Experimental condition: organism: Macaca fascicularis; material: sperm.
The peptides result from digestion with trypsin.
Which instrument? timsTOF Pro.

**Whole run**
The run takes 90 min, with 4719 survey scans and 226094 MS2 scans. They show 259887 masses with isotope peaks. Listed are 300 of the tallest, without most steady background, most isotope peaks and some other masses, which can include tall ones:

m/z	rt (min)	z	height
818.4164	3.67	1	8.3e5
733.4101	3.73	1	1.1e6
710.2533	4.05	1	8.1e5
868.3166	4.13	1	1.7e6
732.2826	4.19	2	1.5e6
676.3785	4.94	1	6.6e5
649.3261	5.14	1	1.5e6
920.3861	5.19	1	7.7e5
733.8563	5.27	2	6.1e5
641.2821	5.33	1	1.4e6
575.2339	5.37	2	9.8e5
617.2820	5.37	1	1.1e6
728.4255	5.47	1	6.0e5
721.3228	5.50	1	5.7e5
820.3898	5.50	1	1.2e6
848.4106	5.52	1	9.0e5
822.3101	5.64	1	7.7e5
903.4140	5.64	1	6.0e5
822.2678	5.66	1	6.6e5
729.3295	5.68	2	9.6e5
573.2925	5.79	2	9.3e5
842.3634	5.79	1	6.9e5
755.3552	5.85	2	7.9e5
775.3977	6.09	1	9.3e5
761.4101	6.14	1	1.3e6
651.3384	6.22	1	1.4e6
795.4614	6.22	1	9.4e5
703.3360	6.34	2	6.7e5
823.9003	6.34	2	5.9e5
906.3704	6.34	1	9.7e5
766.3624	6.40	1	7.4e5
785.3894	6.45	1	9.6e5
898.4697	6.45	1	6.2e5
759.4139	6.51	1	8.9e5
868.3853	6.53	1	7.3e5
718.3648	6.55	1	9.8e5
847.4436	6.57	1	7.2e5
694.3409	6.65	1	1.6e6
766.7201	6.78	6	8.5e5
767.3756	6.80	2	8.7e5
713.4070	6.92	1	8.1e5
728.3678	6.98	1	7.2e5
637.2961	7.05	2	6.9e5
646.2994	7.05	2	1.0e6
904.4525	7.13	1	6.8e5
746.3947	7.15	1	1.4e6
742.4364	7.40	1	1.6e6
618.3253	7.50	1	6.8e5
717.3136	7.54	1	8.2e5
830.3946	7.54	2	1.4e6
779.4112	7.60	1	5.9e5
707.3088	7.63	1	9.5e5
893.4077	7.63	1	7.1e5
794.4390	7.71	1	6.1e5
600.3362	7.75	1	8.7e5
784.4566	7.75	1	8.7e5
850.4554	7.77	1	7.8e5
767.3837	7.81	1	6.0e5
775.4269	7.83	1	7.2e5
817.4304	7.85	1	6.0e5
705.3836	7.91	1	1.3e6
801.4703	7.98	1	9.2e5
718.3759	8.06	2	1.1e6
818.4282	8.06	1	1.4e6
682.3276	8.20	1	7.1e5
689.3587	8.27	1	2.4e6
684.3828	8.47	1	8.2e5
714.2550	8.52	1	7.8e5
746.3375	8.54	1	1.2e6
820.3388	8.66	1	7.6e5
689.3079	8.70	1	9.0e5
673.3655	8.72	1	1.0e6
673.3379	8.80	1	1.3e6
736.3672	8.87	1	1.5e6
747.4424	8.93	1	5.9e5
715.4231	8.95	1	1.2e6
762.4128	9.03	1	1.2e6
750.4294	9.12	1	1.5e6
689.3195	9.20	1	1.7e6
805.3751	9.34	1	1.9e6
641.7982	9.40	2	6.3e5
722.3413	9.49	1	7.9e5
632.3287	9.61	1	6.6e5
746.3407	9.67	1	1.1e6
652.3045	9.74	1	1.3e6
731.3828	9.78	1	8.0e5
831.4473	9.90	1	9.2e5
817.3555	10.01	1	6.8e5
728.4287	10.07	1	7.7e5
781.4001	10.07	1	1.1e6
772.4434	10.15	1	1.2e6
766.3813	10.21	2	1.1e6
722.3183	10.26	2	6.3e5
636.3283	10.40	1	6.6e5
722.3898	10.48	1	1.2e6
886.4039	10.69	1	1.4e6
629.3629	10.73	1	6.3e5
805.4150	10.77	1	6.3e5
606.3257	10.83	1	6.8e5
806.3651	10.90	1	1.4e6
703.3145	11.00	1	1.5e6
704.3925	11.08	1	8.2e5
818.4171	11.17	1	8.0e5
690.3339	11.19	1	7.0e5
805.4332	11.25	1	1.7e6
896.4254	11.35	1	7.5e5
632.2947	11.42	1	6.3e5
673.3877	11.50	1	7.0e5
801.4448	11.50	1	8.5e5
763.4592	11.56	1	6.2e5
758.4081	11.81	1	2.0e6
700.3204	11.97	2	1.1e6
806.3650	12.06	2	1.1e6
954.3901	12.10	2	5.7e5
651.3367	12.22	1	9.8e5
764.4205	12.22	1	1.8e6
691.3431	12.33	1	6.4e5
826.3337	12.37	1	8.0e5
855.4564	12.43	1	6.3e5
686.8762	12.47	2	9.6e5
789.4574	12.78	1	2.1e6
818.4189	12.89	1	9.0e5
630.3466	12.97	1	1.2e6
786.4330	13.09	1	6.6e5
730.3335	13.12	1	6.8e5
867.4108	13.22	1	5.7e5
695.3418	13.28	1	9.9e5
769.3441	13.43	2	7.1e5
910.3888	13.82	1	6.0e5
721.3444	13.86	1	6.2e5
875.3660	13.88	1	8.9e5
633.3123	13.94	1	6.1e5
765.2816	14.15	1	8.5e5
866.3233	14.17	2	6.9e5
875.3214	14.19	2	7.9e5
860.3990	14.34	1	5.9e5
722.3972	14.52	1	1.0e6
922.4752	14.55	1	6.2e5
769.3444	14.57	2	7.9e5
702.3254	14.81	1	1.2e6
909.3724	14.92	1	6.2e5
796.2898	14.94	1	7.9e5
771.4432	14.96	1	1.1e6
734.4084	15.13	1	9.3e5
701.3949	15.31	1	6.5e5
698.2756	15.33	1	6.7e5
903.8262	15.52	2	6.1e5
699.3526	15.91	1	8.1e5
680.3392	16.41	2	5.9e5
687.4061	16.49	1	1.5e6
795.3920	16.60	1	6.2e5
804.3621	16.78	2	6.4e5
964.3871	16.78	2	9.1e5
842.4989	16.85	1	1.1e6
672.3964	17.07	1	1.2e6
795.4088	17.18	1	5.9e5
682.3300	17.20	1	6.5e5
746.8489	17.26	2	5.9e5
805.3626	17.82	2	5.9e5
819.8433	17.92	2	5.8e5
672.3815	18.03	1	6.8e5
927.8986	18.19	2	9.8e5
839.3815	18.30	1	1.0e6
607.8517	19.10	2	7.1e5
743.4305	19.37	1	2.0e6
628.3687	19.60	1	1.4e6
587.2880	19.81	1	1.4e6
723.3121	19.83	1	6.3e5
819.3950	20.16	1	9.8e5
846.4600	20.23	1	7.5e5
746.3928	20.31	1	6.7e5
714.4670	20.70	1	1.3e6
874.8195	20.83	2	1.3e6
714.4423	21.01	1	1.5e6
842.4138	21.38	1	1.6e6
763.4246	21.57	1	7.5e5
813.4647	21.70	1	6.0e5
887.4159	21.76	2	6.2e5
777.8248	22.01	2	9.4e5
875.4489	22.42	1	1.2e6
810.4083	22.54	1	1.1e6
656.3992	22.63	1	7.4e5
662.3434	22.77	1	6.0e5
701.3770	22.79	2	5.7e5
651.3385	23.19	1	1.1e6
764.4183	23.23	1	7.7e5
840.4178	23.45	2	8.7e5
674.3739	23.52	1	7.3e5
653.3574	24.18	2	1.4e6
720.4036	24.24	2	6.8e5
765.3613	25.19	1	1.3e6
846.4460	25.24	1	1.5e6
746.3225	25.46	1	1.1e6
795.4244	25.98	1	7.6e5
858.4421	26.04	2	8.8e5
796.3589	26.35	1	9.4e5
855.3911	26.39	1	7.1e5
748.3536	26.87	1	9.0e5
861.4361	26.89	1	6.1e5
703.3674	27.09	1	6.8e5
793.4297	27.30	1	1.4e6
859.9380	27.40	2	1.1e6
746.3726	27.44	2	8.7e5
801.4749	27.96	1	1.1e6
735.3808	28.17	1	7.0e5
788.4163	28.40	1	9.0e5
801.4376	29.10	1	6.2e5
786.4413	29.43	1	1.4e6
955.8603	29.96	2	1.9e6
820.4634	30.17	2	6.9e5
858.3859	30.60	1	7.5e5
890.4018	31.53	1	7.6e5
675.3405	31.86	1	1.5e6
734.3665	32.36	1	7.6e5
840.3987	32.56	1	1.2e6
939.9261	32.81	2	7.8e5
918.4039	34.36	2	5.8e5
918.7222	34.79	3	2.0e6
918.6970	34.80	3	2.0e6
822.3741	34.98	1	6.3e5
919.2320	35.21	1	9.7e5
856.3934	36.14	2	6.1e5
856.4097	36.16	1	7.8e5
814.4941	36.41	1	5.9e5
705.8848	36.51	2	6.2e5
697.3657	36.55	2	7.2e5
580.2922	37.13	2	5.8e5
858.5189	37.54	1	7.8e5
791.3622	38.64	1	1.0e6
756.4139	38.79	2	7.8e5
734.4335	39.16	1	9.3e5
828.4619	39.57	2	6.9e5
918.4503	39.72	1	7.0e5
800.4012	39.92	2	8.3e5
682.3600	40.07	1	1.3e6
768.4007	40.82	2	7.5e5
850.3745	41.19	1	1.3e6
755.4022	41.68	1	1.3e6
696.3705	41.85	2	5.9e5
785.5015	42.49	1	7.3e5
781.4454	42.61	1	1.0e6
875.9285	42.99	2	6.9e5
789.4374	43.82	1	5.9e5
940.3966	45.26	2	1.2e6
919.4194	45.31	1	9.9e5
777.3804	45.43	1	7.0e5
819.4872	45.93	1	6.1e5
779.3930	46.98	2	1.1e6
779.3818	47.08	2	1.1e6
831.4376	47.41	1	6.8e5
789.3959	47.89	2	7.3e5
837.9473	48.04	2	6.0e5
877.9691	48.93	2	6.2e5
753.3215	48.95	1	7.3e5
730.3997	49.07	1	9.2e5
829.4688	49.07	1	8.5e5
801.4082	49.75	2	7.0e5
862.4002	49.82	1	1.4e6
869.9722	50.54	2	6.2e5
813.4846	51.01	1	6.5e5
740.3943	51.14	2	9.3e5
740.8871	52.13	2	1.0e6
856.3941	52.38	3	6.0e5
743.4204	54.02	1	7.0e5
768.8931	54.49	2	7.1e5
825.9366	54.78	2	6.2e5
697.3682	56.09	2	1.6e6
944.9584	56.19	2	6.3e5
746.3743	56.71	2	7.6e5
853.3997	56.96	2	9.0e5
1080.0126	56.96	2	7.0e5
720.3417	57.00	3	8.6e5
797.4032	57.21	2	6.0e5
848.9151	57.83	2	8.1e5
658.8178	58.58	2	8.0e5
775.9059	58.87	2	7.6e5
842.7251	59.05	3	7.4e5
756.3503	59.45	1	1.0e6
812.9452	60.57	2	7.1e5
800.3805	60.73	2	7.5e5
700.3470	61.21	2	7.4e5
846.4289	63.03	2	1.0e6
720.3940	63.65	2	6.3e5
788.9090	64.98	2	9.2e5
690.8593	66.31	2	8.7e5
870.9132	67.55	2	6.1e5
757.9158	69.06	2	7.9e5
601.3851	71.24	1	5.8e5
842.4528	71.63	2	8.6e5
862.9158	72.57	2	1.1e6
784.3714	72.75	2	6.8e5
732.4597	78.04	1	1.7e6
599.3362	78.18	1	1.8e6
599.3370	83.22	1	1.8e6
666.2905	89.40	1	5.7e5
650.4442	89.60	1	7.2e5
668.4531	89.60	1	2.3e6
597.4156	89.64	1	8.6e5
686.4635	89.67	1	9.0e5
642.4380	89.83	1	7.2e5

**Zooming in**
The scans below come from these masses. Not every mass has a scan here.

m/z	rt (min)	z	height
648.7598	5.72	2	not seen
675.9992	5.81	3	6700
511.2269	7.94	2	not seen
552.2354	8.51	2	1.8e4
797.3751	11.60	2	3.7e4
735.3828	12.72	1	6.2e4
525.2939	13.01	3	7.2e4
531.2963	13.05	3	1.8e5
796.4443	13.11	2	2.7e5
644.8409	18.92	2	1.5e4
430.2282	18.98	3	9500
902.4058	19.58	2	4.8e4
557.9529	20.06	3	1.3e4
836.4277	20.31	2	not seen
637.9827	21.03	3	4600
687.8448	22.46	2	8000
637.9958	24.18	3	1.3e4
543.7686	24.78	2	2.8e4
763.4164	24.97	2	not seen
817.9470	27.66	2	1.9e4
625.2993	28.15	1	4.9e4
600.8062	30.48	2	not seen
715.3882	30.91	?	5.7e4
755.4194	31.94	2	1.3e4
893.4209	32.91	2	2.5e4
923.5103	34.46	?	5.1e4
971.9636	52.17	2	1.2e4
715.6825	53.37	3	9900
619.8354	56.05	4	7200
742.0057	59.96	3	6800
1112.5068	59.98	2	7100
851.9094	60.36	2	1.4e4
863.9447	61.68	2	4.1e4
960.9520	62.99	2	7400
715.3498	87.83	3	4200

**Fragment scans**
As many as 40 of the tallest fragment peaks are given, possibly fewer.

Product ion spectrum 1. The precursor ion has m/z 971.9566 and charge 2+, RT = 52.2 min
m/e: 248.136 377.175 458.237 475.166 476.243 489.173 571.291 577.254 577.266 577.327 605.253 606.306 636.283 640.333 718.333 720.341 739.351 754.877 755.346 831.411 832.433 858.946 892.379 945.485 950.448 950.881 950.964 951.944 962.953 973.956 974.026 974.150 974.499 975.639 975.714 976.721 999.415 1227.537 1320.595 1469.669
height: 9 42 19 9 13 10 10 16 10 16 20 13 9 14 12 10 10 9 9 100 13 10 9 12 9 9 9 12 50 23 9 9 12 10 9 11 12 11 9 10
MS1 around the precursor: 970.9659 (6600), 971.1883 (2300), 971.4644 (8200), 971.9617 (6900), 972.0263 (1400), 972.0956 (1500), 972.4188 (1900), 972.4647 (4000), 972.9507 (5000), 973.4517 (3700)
Shortlist:
#1 QFTVFN[+0.9840]C[+57.0215]TLPSNASIDK (0.60)
Peaks accounted for:
831.411 y8+
962.953 p-H2O++
377.175 b3+
458.237 b4-H2O+
476.243 b4+
999.415 b8+
1320.595 y12+
248.136 a2+

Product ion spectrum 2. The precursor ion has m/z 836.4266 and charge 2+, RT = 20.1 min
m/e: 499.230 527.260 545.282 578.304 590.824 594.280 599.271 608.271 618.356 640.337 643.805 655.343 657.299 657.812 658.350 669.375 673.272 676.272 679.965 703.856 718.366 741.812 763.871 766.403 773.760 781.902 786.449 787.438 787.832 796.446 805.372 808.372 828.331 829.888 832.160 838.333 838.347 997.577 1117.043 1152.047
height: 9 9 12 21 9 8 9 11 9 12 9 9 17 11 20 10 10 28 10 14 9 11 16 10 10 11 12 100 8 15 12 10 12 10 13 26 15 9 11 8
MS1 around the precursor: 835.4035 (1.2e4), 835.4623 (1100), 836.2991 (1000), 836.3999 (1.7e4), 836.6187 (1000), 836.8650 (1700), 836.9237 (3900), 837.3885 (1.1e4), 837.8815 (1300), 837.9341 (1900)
Shortlist:
#1 VHS[+79.9663]SGKPIPAC[+57.0215]VVLK (0.40)
#2 VHSS[+79.9663]GKPIPAC[+57.0215]VVLK (0.35)
Peaks accounted for (first sequence):
787.438 p-H3PO4++
676.272 b6+
657.299 b12++
786.449 y7+
640.337 internal-PAC[+57.0215]VVL
669.375 y13-H3PO4++
618.356 y5+
527.260 internal-PAC[+57.0215]VV
718.366 y13++

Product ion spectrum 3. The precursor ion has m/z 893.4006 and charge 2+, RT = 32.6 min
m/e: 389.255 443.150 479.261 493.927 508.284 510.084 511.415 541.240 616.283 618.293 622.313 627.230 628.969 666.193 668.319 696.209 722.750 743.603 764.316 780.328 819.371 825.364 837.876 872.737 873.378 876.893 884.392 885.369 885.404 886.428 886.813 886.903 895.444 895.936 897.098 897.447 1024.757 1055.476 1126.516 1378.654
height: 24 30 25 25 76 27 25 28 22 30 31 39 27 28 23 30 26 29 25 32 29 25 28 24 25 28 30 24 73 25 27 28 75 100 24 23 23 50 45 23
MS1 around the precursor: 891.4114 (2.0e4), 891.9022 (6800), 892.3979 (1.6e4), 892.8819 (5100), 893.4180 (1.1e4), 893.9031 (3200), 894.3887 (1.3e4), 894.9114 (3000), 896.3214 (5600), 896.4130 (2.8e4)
Shortlist: no reliable match

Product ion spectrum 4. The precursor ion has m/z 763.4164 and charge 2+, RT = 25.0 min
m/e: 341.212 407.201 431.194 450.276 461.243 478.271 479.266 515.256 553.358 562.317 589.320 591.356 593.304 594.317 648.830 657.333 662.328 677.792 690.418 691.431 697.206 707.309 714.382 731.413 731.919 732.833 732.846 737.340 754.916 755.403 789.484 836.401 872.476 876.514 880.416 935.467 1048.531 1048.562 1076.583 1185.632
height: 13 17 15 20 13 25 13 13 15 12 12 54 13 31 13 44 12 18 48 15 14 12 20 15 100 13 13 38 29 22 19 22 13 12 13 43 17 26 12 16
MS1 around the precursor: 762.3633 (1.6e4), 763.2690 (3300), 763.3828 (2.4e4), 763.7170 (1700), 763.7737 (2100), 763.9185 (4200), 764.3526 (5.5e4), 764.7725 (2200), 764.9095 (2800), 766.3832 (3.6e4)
Shortlist:
#1 VLQHLVVSAEM[+15.9949]VGK (0.90)
Peaks accounted for:
591.356 b5+
690.418 b6+
657.333 y12++
935.467 y9+
737.340 y7+
754.916 p-NH3++
1048.562 y10+
478.271 b4+
836.401 y8+
450.276 a4+
789.484 b7+
1185.632 y11+
731.413 p-CH4SO++
461.243 b4-NH3+
593.304 y11++
341.212 b3+
648.830 y12-NH3++
876.514 b8+
1076.583 b10+

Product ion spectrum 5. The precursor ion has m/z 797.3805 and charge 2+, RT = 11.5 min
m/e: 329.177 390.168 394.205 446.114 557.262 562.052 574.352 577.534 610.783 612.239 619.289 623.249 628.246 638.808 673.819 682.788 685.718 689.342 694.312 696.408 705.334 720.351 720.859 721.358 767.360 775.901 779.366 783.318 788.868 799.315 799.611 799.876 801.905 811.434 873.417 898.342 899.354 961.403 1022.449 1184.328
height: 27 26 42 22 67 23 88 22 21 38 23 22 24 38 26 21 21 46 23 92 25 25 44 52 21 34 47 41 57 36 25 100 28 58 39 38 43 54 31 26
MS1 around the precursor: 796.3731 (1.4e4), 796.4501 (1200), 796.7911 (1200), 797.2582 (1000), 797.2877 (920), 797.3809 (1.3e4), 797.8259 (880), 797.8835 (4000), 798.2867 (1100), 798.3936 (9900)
Shortlist:
#1 TDTAADAHDPARPGAK (0.60)
Peaks accounted for:
696.408 y7+
811.434 y8+
788.868 p-NH3++
689.342 y14++
783.318 b8+
898.342 b9+
628.246 b7-H2O+

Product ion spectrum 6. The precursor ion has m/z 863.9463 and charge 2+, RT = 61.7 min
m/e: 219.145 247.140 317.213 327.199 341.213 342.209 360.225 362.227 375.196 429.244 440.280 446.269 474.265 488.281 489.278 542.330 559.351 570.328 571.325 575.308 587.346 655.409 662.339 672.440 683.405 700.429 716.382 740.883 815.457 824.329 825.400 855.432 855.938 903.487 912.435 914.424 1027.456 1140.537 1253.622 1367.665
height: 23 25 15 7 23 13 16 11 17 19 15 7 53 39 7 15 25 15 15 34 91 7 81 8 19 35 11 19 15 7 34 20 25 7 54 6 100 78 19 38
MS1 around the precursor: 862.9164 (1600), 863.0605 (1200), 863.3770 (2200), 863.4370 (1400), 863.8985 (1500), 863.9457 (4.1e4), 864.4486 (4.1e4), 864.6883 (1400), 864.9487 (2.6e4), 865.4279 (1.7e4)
Shortlist:
#1 VFINLLDSYSSGNIGK (0.99)
Peaks accounted for:
1027.456 y10+
587.346 b5+
662.339 y7+
1140.537 y11+
912.435 y9+
474.265 b4+
488.281 y5+
1367.665 y13+
700.429 b6+
575.308 y6+
825.400 y8+
247.140 b2+
855.938 p-NH3++ iso1
559.351 a5+
219.145 a2+
341.213 internal-INL
855.432 p-NH3++
683.405 b6-NH3+
1253.622 y12+
740.883 y14++
375.196 internal-FIN
360.225 b3+
317.213 y3+
570.328 b5-NH3+
815.457 b7+
342.209 b3-H2O+
672.440 a6+
446.269 a4+

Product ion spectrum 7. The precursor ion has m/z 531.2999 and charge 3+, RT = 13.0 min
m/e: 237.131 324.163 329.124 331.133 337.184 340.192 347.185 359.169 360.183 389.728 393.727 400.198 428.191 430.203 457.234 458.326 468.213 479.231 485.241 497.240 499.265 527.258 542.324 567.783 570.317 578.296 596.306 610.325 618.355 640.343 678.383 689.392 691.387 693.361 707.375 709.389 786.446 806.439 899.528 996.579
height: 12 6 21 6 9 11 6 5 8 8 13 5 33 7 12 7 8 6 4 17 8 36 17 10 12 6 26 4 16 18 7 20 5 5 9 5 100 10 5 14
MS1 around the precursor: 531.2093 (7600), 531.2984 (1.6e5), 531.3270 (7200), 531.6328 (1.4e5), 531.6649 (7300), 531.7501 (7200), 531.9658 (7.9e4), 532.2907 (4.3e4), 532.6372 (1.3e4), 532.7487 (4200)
Shortlist:
#1 VHSSGKPIPAC[+57.0215]VVLK (0.99)
Peaks accounted for:
786.446 y7+
527.258 internal-PAC[+57.0215]VV
428.191 internal-PAC[+57.0215]V
596.306 b6+
329.124 internal-PAC[+57.0215]
689.392 y6+
640.343 internal-PAC[+57.0215]VVL
618.355 y5+
996.579 y9+
393.727 y7++
237.131 b2+
567.783 b11++
806.439 b8+
360.183 internal-SSGK
468.213 b5+
430.203 internal-AC[+57.0215]VV
678.383 y13++
458.326 y4+
324.163 b3+
578.296 b6-H2O+
347.185 b7++
359.169 internal-C[+57.0215]VV
899.528 y8+
693.361 b7+

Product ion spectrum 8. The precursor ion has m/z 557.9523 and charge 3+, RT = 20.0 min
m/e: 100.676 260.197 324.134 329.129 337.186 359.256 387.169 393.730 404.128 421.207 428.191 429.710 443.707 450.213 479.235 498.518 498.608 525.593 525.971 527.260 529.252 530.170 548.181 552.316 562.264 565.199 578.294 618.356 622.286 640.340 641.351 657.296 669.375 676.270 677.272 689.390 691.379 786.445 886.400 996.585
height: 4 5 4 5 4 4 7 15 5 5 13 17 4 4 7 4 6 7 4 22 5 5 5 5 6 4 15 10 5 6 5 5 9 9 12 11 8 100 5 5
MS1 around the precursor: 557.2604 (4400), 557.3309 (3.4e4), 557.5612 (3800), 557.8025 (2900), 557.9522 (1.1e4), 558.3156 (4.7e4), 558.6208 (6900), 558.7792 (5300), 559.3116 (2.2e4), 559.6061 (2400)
Relative to scan 7, this peptide measures about 79.96 Da heavier. Recurring here: scan 7's y5+, y6+, y7+, y7++ and y9+. Shifted by that mass, divided by the ion's charge: that scan's b3+ to 404.128, b5+ to 548.181, b6+ to 676.270, b7++ to 387.169, b8+ to 886.400.
Shortlist:
#1 VHS[+79.9663]SGKPIPAC[+57.0215]VVLK (0.90)
#2 VHSS[+79.9663]GKPIPAC[+57.0215]VVLK (0.05)
Peaks accounted for (first sequence):
786.445 y7+
527.260 internal-PAC[+57.0215]VV
578.294 b6-H3PO4+
393.730 y7++
428.191 internal-PAC[+57.0215]V
689.390 y6+
618.356 y5+
669.375 y13-H3PO4++
676.270 b6+
387.169 b7++
640.340 internal-PAC[+57.0215]VVL
548.181 b5+
886.400 b8+
996.585 y9+
404.128 b3+
657.296 b12++
260.197 y2+
530.170 b5-H2O+
359.256 y3+
450.213 b5-H3PO4+
443.707 b8++

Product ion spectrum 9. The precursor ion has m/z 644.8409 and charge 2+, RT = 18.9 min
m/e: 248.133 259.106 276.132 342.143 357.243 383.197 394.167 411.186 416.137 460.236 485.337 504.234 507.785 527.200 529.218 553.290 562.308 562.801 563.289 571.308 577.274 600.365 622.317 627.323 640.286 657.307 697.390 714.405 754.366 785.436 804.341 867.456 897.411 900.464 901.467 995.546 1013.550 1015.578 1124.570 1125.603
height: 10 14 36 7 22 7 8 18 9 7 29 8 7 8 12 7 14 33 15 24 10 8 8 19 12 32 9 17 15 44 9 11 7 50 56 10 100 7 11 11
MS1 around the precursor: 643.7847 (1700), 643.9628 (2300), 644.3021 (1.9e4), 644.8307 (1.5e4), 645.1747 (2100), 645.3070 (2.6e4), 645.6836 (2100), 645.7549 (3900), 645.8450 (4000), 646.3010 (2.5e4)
Shortlist:
#1 FQLDANDKPLK (0.99)
Peaks accounted for:
1013.550 y9+
901.467 y8+ iso1
900.464 y8+
785.436 y7+
276.132 b2+
562.801 y10-NH3++
485.337 y4+
571.308 y10++
357.243 y3+
714.405 y6+
259.106 b2-NH3+
562.308 y10-H2O++
1124.570 b10-H2O+
248.133 a2+
995.546 y9-H2O+
416.137 internal-DAND
804.341 b7+
697.390 y6-NH3+
600.365 y5+
504.234 b4+

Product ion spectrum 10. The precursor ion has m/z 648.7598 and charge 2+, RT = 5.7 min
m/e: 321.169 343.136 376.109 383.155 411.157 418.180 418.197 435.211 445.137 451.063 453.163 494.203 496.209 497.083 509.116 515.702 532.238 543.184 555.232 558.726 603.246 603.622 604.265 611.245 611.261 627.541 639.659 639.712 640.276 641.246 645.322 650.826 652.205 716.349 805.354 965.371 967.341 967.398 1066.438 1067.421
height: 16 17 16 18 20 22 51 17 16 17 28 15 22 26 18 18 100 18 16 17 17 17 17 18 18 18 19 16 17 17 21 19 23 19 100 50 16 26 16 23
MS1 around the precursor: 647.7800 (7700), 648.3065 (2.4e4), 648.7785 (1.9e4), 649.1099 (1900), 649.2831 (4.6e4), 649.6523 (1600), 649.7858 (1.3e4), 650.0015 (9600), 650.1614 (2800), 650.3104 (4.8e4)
Shortlist:
#1 ETTC[+57.0215]C[+57.0215]INENR (0.99)
Peaks accounted for:
805.354 y6+
532.238 y4+
418.197 y3+
965.371 y7+
652.205 b5+
645.322 y5+
1066.438 y8+

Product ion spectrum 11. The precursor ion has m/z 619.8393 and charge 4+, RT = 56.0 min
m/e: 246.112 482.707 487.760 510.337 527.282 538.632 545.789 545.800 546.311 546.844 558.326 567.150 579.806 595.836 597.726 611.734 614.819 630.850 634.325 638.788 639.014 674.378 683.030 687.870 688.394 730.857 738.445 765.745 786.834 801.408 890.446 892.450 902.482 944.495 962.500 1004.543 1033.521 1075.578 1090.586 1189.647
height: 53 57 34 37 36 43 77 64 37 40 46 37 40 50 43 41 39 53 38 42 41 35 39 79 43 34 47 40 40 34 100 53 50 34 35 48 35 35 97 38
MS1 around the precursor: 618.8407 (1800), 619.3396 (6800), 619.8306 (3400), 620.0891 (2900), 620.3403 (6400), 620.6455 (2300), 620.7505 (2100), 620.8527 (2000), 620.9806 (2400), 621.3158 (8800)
Shortlist:
#1 ALFVDKDTIVNAVGASHDIHLLK (0.90)
Peaks accounted for:
890.446 b8+
1090.586 y10+
687.870 y13++
545.800 y10++
630.850 y12++
738.445 y6+
1189.647 y11+
510.337 y4+
674.378 b6+
801.408 b16++

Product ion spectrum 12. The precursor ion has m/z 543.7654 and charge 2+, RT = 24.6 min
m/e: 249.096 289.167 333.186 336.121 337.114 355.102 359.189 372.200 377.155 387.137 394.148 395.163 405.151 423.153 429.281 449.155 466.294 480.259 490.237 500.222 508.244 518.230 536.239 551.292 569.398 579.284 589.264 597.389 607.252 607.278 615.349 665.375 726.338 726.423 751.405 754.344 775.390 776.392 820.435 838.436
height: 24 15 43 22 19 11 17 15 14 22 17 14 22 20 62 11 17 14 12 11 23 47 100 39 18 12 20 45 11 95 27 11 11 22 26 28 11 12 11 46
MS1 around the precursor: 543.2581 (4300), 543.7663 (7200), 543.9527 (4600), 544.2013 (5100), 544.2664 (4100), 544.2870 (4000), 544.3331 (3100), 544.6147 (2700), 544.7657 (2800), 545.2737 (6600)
Shortlist:
#1 [-18.0106]-EHSSLAFWK (0.75)
Peaks accounted for:
536.239 b5+
607.278 b6+
518.230 b5-H2O+
838.436 y7+
333.186 y2+
551.292 y4+
754.344 b7+
751.405 y6+
249.096 b2+
508.244 a5+
405.151 b4-H2O+
423.153 b4+
589.264 b6-H2O+
359.189 internal-SSLA
480.259 y3+
395.163 a4+
579.284 a6+
820.435 y7-H2O+

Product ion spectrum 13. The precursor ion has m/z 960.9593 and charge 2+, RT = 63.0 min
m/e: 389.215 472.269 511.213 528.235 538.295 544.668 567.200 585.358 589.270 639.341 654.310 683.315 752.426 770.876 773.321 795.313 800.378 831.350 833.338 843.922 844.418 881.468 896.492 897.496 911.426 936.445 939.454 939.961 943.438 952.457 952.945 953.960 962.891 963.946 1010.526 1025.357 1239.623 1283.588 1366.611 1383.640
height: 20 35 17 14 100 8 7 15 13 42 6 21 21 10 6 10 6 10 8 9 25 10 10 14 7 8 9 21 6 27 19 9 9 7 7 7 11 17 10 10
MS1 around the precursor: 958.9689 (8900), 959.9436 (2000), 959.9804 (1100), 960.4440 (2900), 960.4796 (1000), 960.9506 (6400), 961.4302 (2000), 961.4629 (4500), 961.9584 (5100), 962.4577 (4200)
Shortlist:
#1 AYFEK[+43.0058]TQEELTPFFK (0.85)
Peaks accounted for:
538.295 y4+
639.341 y5+
952.457 p-NH3++
752.426 y6+
683.315 b11-H2O++
511.213 b4+
1239.623 y10+
881.468 y7+
1383.640 b11+
1366.611 b11-NH3+
843.922 y13++
1010.526 y8+
911.426 b7+

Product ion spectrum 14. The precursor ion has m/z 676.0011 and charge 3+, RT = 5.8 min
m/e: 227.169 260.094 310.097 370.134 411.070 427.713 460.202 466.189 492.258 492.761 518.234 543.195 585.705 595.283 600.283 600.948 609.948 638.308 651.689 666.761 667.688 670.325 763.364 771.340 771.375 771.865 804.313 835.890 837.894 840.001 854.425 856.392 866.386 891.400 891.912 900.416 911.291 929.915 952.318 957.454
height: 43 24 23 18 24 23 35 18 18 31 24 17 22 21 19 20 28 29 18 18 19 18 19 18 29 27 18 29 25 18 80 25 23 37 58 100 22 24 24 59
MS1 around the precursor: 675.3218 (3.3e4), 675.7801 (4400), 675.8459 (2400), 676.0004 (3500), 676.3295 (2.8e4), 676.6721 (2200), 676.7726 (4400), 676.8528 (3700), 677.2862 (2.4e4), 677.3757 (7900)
Shortlist:
#1 ILEESSQEQKPEHASSVK (0.60)
Peaks accounted for:
900.416 y16++
854.425 y8+
891.912 y16-NH3++
835.890 y15++
771.375 y14++
638.308 y17+++
670.325 p-NH3+++
492.258 internal-KPEH

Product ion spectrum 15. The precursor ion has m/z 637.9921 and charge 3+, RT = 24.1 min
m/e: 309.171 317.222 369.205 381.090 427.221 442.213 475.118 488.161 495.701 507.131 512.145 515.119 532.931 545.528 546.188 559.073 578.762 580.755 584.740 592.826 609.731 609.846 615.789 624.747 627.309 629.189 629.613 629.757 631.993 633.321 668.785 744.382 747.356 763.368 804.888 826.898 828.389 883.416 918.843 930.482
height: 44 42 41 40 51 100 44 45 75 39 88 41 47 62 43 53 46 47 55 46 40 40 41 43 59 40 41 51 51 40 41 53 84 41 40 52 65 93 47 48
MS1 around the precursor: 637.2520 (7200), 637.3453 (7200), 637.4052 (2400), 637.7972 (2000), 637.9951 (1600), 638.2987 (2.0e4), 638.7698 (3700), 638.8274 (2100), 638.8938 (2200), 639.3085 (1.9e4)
Shortlist: unassigned

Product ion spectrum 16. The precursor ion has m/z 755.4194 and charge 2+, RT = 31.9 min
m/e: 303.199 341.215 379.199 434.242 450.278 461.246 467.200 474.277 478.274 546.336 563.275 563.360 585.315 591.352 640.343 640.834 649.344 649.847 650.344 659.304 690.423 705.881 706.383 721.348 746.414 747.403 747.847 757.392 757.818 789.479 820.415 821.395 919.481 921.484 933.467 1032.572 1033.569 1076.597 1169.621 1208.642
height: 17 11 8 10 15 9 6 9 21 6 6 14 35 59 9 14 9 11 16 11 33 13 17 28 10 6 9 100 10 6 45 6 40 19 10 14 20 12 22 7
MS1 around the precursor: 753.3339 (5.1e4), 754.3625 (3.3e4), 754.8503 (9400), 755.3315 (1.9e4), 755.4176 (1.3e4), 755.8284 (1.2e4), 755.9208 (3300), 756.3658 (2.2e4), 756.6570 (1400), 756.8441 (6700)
Compared with scan 4, this peptide measures about 15.99 Da lighter. Shared peaks include scan 4's b3+, b4+, b5+, b6+ and b10+. Moved by the same mass: that scan's y7+ to 721.348, y8+ to 820.415, y9+ to 919.481, y10+ to 1032.572, y11+ to 1169.621.
Shortlist:
#1 VLQHLVVSAEMVGK (0.99)
Peaks accounted for:
591.352 b5+
820.415 y8+
919.481 y9+
585.315 y11++
690.423 b6+
721.348 y7+
1169.621 y11+
478.274 b4+
303.199 y3+
706.383 y13++ iso1
650.344 y12++ iso2
450.278 a4+
1032.572 y10+
640.834 y12-NH3++
563.360 a5+
705.881 y13++
1076.597 b10+
649.847 y12++ iso1
341.215 b3+
746.414 p-H2O++
434.242 y4+
649.344 y12++
640.343 y12-H2O++
461.246 b4-NH3+
563.275 y5+

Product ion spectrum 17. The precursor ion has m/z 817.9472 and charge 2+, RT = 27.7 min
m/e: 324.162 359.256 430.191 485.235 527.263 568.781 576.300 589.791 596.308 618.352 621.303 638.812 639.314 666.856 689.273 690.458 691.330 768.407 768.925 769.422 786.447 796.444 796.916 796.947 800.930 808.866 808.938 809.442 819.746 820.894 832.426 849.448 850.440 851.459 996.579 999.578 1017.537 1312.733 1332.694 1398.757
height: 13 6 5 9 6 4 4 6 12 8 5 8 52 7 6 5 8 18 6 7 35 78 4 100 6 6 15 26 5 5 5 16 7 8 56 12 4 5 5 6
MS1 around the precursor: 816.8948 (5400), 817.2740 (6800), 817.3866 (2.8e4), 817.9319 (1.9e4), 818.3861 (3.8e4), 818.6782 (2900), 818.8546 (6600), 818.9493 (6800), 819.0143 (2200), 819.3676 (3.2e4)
Shortlist:
#1 VHSSGK[+43.0058]PIPAC[+57.0215]VVLK (0.40)
Peaks accounted for:
996.579 y9+
639.314 b6+
786.447 y7+
809.442 p-NH3++
768.407 y14++
849.448 b8+
808.938 p-H2O++
324.162 b3+
618.352 y5+
638.812 b12++
769.422 y7-NH3+
1398.757 y13+
359.256 y3+
621.303 b6-H2O+
832.426 b8-NH3+
1017.537 b10+

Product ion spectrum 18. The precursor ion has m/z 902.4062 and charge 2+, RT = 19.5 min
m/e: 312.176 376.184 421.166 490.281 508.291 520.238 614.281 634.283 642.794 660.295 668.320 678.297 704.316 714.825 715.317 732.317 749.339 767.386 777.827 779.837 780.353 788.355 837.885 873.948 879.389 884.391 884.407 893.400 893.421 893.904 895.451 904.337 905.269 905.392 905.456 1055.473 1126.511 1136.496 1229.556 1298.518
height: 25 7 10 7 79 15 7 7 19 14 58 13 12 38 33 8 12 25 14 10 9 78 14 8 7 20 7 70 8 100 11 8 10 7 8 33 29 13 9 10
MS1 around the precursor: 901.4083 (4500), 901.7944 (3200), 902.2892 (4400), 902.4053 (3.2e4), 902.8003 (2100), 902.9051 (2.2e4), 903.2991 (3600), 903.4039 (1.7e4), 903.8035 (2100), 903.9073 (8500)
Shortlist:
#1 EVFGSGTAC[+57.0215]QVC[+57.0215]PVHR (0.99)
Peaks accounted for:
893.904 p-NH3++
508.291 y4+
788.355 y14++
668.320 y5+
714.825 y13++
1055.473 y8+
1126.511 y9+
312.176 y2+
767.386 y6+
642.794 y11++
520.238 b5+
660.295 b7-H2O+
837.885 y15++
1136.496 b11+
678.297 b7+
749.339 b8+
895.451 y7+
779.837 y14-NH3++
893.421 p-H2O++
634.283 y11-NH3++
490.281 y4-H2O+
614.281 y10++
376.184 b3+

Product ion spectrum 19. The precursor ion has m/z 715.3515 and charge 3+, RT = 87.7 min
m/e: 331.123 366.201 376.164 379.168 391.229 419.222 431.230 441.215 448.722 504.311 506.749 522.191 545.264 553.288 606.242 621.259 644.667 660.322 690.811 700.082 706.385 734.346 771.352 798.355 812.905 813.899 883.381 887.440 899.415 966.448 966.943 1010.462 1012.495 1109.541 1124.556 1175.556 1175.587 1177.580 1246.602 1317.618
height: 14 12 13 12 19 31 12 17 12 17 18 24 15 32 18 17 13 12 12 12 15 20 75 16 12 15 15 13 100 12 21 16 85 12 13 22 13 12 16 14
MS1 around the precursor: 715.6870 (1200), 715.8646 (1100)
Shortlist:
#1 VIC[+57.0215]FVDVSTLNVEDKDYK (0.90)
Peaks accounted for:
553.288 y4+
966.943 y16++ iso1
734.346 b6+
1010.462 y8+
448.722 y7++
966.448 y16++
812.905 y14++
Likely interfering peptide: IAAYIQSDQFFK (2+, m/z 715.86): b4+ 419.222, y7+ 899.415, y8+ 1012.495, y9+ 1175.556, y10+ 1246.602

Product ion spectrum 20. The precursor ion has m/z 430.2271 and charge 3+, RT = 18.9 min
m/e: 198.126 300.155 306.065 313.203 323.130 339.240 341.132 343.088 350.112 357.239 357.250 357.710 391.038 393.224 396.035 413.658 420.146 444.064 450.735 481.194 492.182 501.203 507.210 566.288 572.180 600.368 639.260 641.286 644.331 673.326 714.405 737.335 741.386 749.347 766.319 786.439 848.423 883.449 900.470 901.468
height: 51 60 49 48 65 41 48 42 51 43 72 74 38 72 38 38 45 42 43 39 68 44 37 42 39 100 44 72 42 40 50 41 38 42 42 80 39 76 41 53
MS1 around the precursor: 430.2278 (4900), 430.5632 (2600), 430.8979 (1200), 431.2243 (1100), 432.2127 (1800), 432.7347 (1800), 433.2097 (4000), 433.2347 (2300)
The same neutral mass as scan 9, at another charge and at about the same time. The peaks in common include that scan's y3+, y5+, y6+ and y8+.
Shortlist:
#1 FQLDANDKPLK (0.95)
Peaks accounted for:
600.368 y5+
883.449 y8-NH3+
357.710 y6++
357.250 y3+
393.224 y7++
714.405 y6+
450.735 y8++
900.470 y8+

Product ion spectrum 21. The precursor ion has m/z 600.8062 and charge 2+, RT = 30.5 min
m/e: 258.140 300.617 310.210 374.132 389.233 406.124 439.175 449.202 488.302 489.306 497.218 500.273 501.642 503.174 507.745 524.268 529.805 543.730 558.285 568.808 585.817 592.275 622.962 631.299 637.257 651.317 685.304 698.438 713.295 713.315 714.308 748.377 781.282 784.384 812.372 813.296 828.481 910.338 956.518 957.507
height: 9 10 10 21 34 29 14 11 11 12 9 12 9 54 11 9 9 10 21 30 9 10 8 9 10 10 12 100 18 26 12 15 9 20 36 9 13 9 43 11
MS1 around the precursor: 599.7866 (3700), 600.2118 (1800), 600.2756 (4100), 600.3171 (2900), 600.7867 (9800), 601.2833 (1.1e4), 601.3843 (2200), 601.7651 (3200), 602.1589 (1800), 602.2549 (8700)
Shortlist:
#1 PM[+15.9949]EEPLVIEK (0.98)
Peaks accounted for:
698.438 y6+
503.174 b4+
956.518 y8+
812.372 b7+
389.233 y3+
568.808 p-CH4SO++
406.124 internal-M[+15.9949]EE
713.315 b6+
374.132 b3+
784.384 a7+
748.377 b7-CH4SO+
439.175 b4-CH4SO+
488.302 y4+
310.210 internal-PLV
258.140 y2-H2O+

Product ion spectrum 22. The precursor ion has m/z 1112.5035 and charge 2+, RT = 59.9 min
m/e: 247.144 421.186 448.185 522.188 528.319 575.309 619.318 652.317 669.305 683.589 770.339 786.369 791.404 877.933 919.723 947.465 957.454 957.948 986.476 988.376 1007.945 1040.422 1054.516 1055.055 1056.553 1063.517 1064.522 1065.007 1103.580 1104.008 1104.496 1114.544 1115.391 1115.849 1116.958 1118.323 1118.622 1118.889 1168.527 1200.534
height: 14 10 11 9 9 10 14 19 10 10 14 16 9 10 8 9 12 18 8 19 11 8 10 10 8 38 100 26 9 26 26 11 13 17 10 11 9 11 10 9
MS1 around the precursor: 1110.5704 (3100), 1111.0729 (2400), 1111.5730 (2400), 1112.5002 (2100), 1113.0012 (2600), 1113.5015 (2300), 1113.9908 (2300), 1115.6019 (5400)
Shortlist: unidentified

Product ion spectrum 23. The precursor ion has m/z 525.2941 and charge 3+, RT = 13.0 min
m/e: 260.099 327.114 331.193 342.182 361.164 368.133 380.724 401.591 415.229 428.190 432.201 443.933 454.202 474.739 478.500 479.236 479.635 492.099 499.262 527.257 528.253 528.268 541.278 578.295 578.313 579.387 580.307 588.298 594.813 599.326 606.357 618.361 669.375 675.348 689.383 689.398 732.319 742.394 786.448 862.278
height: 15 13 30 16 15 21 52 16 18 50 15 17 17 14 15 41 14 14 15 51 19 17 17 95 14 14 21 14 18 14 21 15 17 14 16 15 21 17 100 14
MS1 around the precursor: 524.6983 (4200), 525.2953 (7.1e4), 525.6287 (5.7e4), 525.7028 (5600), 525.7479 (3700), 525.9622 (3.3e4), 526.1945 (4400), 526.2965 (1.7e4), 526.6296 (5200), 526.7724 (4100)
Shortlist:
#1 VHS[-18.0106]SGKPIPAC[+57.0215]VVLK (0.20)
#2 VHSS[-18.0106]GKPIPAC[+57.0215]VVLK (0.20)
Peaks accounted for (first sequence):
786.448 y7+
669.375 y13++
432.201 b5-H2O+
689.398 y6+
618.361 y5+
675.348 b7+
578.313 b6+

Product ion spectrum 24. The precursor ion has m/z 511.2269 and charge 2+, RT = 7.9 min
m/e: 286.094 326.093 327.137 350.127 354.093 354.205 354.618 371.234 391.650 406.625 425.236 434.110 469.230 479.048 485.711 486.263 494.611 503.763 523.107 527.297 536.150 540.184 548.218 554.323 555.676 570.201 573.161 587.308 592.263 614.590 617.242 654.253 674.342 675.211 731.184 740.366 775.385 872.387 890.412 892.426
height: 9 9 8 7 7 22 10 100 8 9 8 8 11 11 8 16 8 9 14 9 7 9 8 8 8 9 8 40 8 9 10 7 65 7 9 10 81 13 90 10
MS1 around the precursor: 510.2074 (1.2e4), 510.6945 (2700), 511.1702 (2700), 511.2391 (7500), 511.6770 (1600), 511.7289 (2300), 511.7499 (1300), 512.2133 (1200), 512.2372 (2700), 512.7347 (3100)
Shortlist:
#1 MDTSTDPVR (0.99)
Peaks accounted for:
371.234 y3+
890.412 y8+
775.385 y7+
674.342 y6+
587.308 y5+
354.205 y3-NH3+
486.263 y4+
469.230 y4-NH3+

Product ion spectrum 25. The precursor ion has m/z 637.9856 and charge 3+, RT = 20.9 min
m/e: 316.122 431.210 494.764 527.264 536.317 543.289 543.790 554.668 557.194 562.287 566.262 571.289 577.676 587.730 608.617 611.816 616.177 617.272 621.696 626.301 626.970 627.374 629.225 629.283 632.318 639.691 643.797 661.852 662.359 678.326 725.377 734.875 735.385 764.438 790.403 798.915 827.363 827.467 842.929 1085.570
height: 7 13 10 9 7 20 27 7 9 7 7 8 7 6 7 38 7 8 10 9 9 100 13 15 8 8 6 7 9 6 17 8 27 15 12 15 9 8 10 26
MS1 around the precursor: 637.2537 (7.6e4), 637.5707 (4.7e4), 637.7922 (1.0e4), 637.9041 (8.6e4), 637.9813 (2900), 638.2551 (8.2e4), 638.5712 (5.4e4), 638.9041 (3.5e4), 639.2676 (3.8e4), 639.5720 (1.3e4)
Shortlist:
#1 GGNSQFVHPSHHPEIIR (0.90)
Peaks accounted for:
627.374 y5+
611.816 y10++
543.790 y9++ iso1
1085.570 y9+
543.289 y9++
798.915 y13++
764.438 y6+
790.403 y13-NH3++
494.764 y8++
827.363 b8+
734.875 y12++
316.122 b4+

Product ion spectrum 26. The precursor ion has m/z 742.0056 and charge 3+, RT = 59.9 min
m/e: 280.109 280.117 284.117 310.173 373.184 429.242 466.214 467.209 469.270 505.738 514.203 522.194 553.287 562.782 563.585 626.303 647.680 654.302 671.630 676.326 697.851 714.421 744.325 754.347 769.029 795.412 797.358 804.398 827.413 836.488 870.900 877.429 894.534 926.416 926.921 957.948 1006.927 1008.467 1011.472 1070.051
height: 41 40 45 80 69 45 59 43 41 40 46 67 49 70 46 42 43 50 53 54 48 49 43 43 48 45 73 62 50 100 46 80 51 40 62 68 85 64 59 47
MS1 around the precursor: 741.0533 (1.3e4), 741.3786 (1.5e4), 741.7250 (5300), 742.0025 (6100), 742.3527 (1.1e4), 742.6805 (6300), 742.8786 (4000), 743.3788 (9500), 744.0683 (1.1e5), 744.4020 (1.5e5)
Shortlist:
#1 VIC[+57.0215]FVDVS[+79.9663]TLNVEDKDYK (0.45)
#2 VIC[+57.0215]FVDVST[+79.9663]LNVEDKDYK (0.10)
Peaks accounted for (first sequence):
310.173 y2+
877.429 y15-H3PO4++
797.358 y6+
373.184 b3+
522.194 internal-C[+57.0215]FVD
926.921 y15++ iso1
553.287 y4+
505.738 y8++
926.416 y15++

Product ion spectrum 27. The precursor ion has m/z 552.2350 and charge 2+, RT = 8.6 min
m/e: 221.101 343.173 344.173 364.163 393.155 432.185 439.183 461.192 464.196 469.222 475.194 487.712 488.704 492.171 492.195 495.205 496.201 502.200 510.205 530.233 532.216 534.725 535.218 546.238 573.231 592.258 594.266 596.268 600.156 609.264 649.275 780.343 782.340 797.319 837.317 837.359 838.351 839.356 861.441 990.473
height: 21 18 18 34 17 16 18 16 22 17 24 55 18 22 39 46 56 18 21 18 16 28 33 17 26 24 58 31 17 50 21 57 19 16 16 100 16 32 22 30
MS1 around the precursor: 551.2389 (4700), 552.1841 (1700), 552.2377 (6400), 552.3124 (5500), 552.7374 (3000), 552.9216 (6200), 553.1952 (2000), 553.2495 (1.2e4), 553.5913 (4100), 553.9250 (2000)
Shortlist:
#1 EHGWVMC[+57.0215]GK (0.99)
Peaks accounted for:
837.359 y7+
594.266 y5+
780.343 y6+
487.712 y8++
609.264 b5+
495.205 y4+
492.195 b4-H2O+
364.163 y3+
510.205 b4+
343.173 internal-GWV

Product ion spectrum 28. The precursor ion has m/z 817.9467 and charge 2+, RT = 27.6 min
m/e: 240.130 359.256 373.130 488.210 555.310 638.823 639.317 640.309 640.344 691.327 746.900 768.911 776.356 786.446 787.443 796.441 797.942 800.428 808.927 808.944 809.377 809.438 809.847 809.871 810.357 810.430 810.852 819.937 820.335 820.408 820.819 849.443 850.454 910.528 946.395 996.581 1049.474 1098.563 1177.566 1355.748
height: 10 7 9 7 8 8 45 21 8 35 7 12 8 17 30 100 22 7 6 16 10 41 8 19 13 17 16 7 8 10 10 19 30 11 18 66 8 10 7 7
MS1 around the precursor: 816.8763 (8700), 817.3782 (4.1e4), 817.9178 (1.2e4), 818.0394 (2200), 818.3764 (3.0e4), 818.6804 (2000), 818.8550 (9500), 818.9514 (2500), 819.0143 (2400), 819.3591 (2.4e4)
Shortlist:
#1 [+43.0058]-VHSSGKPIPAC[+57.0215]VVLK (0.20)
#2 VHSSGK[+43.0058]PIPAC[+57.0215]VVLK (0.20)
Peaks accounted for (first sequence):
996.581 y9+
639.317 b6+
809.438 p-NH3++
849.443 b8+
786.446 y7+
808.944 p-H2O++
638.823 b12++
640.344 internal-PAC[+57.0215]VVL
359.256 y3+
1177.566 b11+
746.900 y14++
1355.748 y13+

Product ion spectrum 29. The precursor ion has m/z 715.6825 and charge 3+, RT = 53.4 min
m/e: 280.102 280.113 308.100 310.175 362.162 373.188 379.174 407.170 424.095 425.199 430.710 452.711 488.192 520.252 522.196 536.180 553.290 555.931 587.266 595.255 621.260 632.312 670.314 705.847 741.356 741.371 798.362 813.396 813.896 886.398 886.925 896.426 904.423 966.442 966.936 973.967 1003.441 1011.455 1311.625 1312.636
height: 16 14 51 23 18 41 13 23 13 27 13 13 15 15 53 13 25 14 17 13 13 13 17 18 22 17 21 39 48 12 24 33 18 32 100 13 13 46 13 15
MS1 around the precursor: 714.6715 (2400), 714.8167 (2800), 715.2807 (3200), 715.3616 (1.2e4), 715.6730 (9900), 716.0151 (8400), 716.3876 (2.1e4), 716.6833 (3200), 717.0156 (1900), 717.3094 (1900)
Compared with scan 19, this peptide measures about 0.99 Da heavier. The peaks in common include that scan's y4+. Shifted by that mass, divided by the ion's charge: scan 19's y8+ to 1011.455, y14++ to 813.396, y16++ to 966.936.
Shortlist:
#1 VIC[+57.0215]FVDVSTLN[+0.9840]VEDKDYK (0.98)
Peaks accounted for:
966.936 y16++
522.196 internal-C[+57.0215]FVD
813.896 y14++ iso1
1011.455 y8+
373.188 b3+
813.396 y14++
896.426 y7+
425.199 y3+
553.290 y4+
886.925 y15++
310.175 y2+
407.170 internal-C[+57.0215]FV
1312.636 y11+
488.192 internal-EDKD
520.252 b4+

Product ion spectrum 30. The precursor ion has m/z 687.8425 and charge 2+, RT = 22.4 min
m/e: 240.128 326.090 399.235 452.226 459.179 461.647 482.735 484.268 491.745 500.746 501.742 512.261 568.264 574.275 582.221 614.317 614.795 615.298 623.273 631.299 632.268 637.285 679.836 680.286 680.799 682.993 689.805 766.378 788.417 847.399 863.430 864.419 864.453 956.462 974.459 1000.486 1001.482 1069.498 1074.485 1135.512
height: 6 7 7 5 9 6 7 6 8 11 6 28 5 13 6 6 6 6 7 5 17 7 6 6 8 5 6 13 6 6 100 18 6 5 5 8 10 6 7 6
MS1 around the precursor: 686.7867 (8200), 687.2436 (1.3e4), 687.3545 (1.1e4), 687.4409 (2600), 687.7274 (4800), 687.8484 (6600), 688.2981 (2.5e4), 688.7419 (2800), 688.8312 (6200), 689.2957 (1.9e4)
Shortlist:
#1 LNFHPSYNINR (0.99)
Peaks accounted for:
863.430 y7+
512.261 b4+
574.275 y9++
766.378 y6+
500.746 y8++
1001.482 y8+ iso1
1000.486 y8+
491.745 y8-H2O++
1069.498 b9-NH3+
631.299 y10++

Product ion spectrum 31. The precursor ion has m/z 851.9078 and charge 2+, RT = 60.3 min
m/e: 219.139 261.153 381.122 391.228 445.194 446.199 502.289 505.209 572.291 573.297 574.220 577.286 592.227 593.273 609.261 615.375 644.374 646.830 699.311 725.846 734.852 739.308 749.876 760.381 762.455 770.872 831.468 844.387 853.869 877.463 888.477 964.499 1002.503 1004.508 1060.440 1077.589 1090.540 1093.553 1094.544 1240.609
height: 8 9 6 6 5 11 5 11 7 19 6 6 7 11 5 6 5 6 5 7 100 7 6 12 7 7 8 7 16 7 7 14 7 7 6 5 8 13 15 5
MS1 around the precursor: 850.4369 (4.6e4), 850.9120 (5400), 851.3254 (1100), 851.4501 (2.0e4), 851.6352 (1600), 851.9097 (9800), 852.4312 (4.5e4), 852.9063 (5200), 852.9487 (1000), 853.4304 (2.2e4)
Shortlist:
#1 YAPMFESN[+0.9840]FIQINK (0.98)
Peaks accounted for:
734.852 y12++
964.499 y8+
1093.553 y9+
505.209 internal-PMFE
261.153 y2+
739.308 b6+
877.463 y7+
762.455 y6+
725.846 y12-H2O++
615.375 y5+
502.289 y4+
1240.609 y10+
445.194 b4-H2O+

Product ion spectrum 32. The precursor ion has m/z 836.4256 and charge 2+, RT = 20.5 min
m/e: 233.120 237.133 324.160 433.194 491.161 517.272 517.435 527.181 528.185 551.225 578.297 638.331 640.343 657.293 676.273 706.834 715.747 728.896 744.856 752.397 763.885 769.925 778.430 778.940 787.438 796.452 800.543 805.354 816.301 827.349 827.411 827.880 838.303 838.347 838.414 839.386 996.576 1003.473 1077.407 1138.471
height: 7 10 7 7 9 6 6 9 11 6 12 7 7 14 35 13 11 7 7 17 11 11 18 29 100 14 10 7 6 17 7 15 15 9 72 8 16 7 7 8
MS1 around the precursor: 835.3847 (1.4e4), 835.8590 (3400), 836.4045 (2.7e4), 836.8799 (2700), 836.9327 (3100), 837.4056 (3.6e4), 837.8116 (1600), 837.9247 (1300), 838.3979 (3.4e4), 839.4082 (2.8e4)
Shortlist:
#1 VHSS[+79.9663]GKPIPAC[+57.0215]VVLK (0.45)
#2 VHS[+79.9663]SGKPIPAC[+57.0215]VVLK (0.10)
Peaks accounted for (first sequence):
787.438 p-H3PO4++
676.273 b6+
996.576 y9+
657.293 b12++
706.834 b13++
578.297 b6-H3PO4+
237.133 b2+
491.161 b4+
827.411 p-H2O++
324.160 b3+
640.343 internal-PAC[+57.0215]VVL

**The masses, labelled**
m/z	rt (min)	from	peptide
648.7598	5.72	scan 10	ETTC[+57.0215]C[+57.0215]INENR
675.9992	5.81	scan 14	ILEESSQEQKPEHASSVK (uncertain)
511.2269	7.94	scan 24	MDTSTDPVR
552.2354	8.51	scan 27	EHGWVMC[+57.0215]GK
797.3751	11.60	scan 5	TDTAADAHDPARPGAK (uncertain)
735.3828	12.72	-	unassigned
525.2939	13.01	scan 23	VHS[-18.0106]SGKPIPAC[+57.0215]VVLK (only a guess)
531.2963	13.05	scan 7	VHSSGKPIPAC[+57.0215]VVLK
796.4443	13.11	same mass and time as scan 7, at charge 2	VHSSGKPIPAC[+57.0215]VVLK
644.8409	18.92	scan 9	FQLDANDKPLK
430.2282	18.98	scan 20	FQLDANDKPLK
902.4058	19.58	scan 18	EVFGSGTAC[+57.0215]QVC[+57.0215]PVHR
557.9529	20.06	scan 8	VHS[+79.9663]SGKPIPAC[+57.0215]VVLK (site uncertain)
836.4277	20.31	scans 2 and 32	VHSS[+79.9663]GKPIPAC[+57.0215]VVLK (only a guess)
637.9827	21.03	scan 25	GGNSQFVHPSHHPEIIR
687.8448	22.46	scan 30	LNFHPSYNINR
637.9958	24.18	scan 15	unassigned
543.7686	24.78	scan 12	[-18.0106]-EHSSLAFWK (uncertain)
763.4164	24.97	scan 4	VLQHLVVSAEM[+15.9949]VGK
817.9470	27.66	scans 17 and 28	VHSSGK[+43.0058]PIPAC[+57.0215]VVLK (only a guess)
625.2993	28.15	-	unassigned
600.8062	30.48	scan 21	PM[+15.9949]EEPLVIEK
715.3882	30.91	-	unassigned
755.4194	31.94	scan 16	VLQHLVVSAEMVGK
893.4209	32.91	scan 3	unassigned
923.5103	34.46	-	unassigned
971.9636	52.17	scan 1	QFTVFN[+0.9840]C[+57.0215]TLPSNASIDK (uncertain)
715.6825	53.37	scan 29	VIC[+57.0215]FVDVSTLN[+0.9840]VEDKDYK
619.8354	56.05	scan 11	ALFVDKDTIVNAVGASHDIHLLK
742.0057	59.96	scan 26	VIC[+57.0215]FVDVS[+79.9663]TLNVEDKDYK (only a guess)
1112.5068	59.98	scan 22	unassigned
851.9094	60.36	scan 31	YAPMFESN[+0.9840]FIQINK
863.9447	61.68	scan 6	VFINLLDSYSSGNIGK
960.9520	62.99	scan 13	AYFEK[+43.0058]TQEELTPFFK
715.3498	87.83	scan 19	VIC[+57.0215]FVDVSTLNVEDKDYK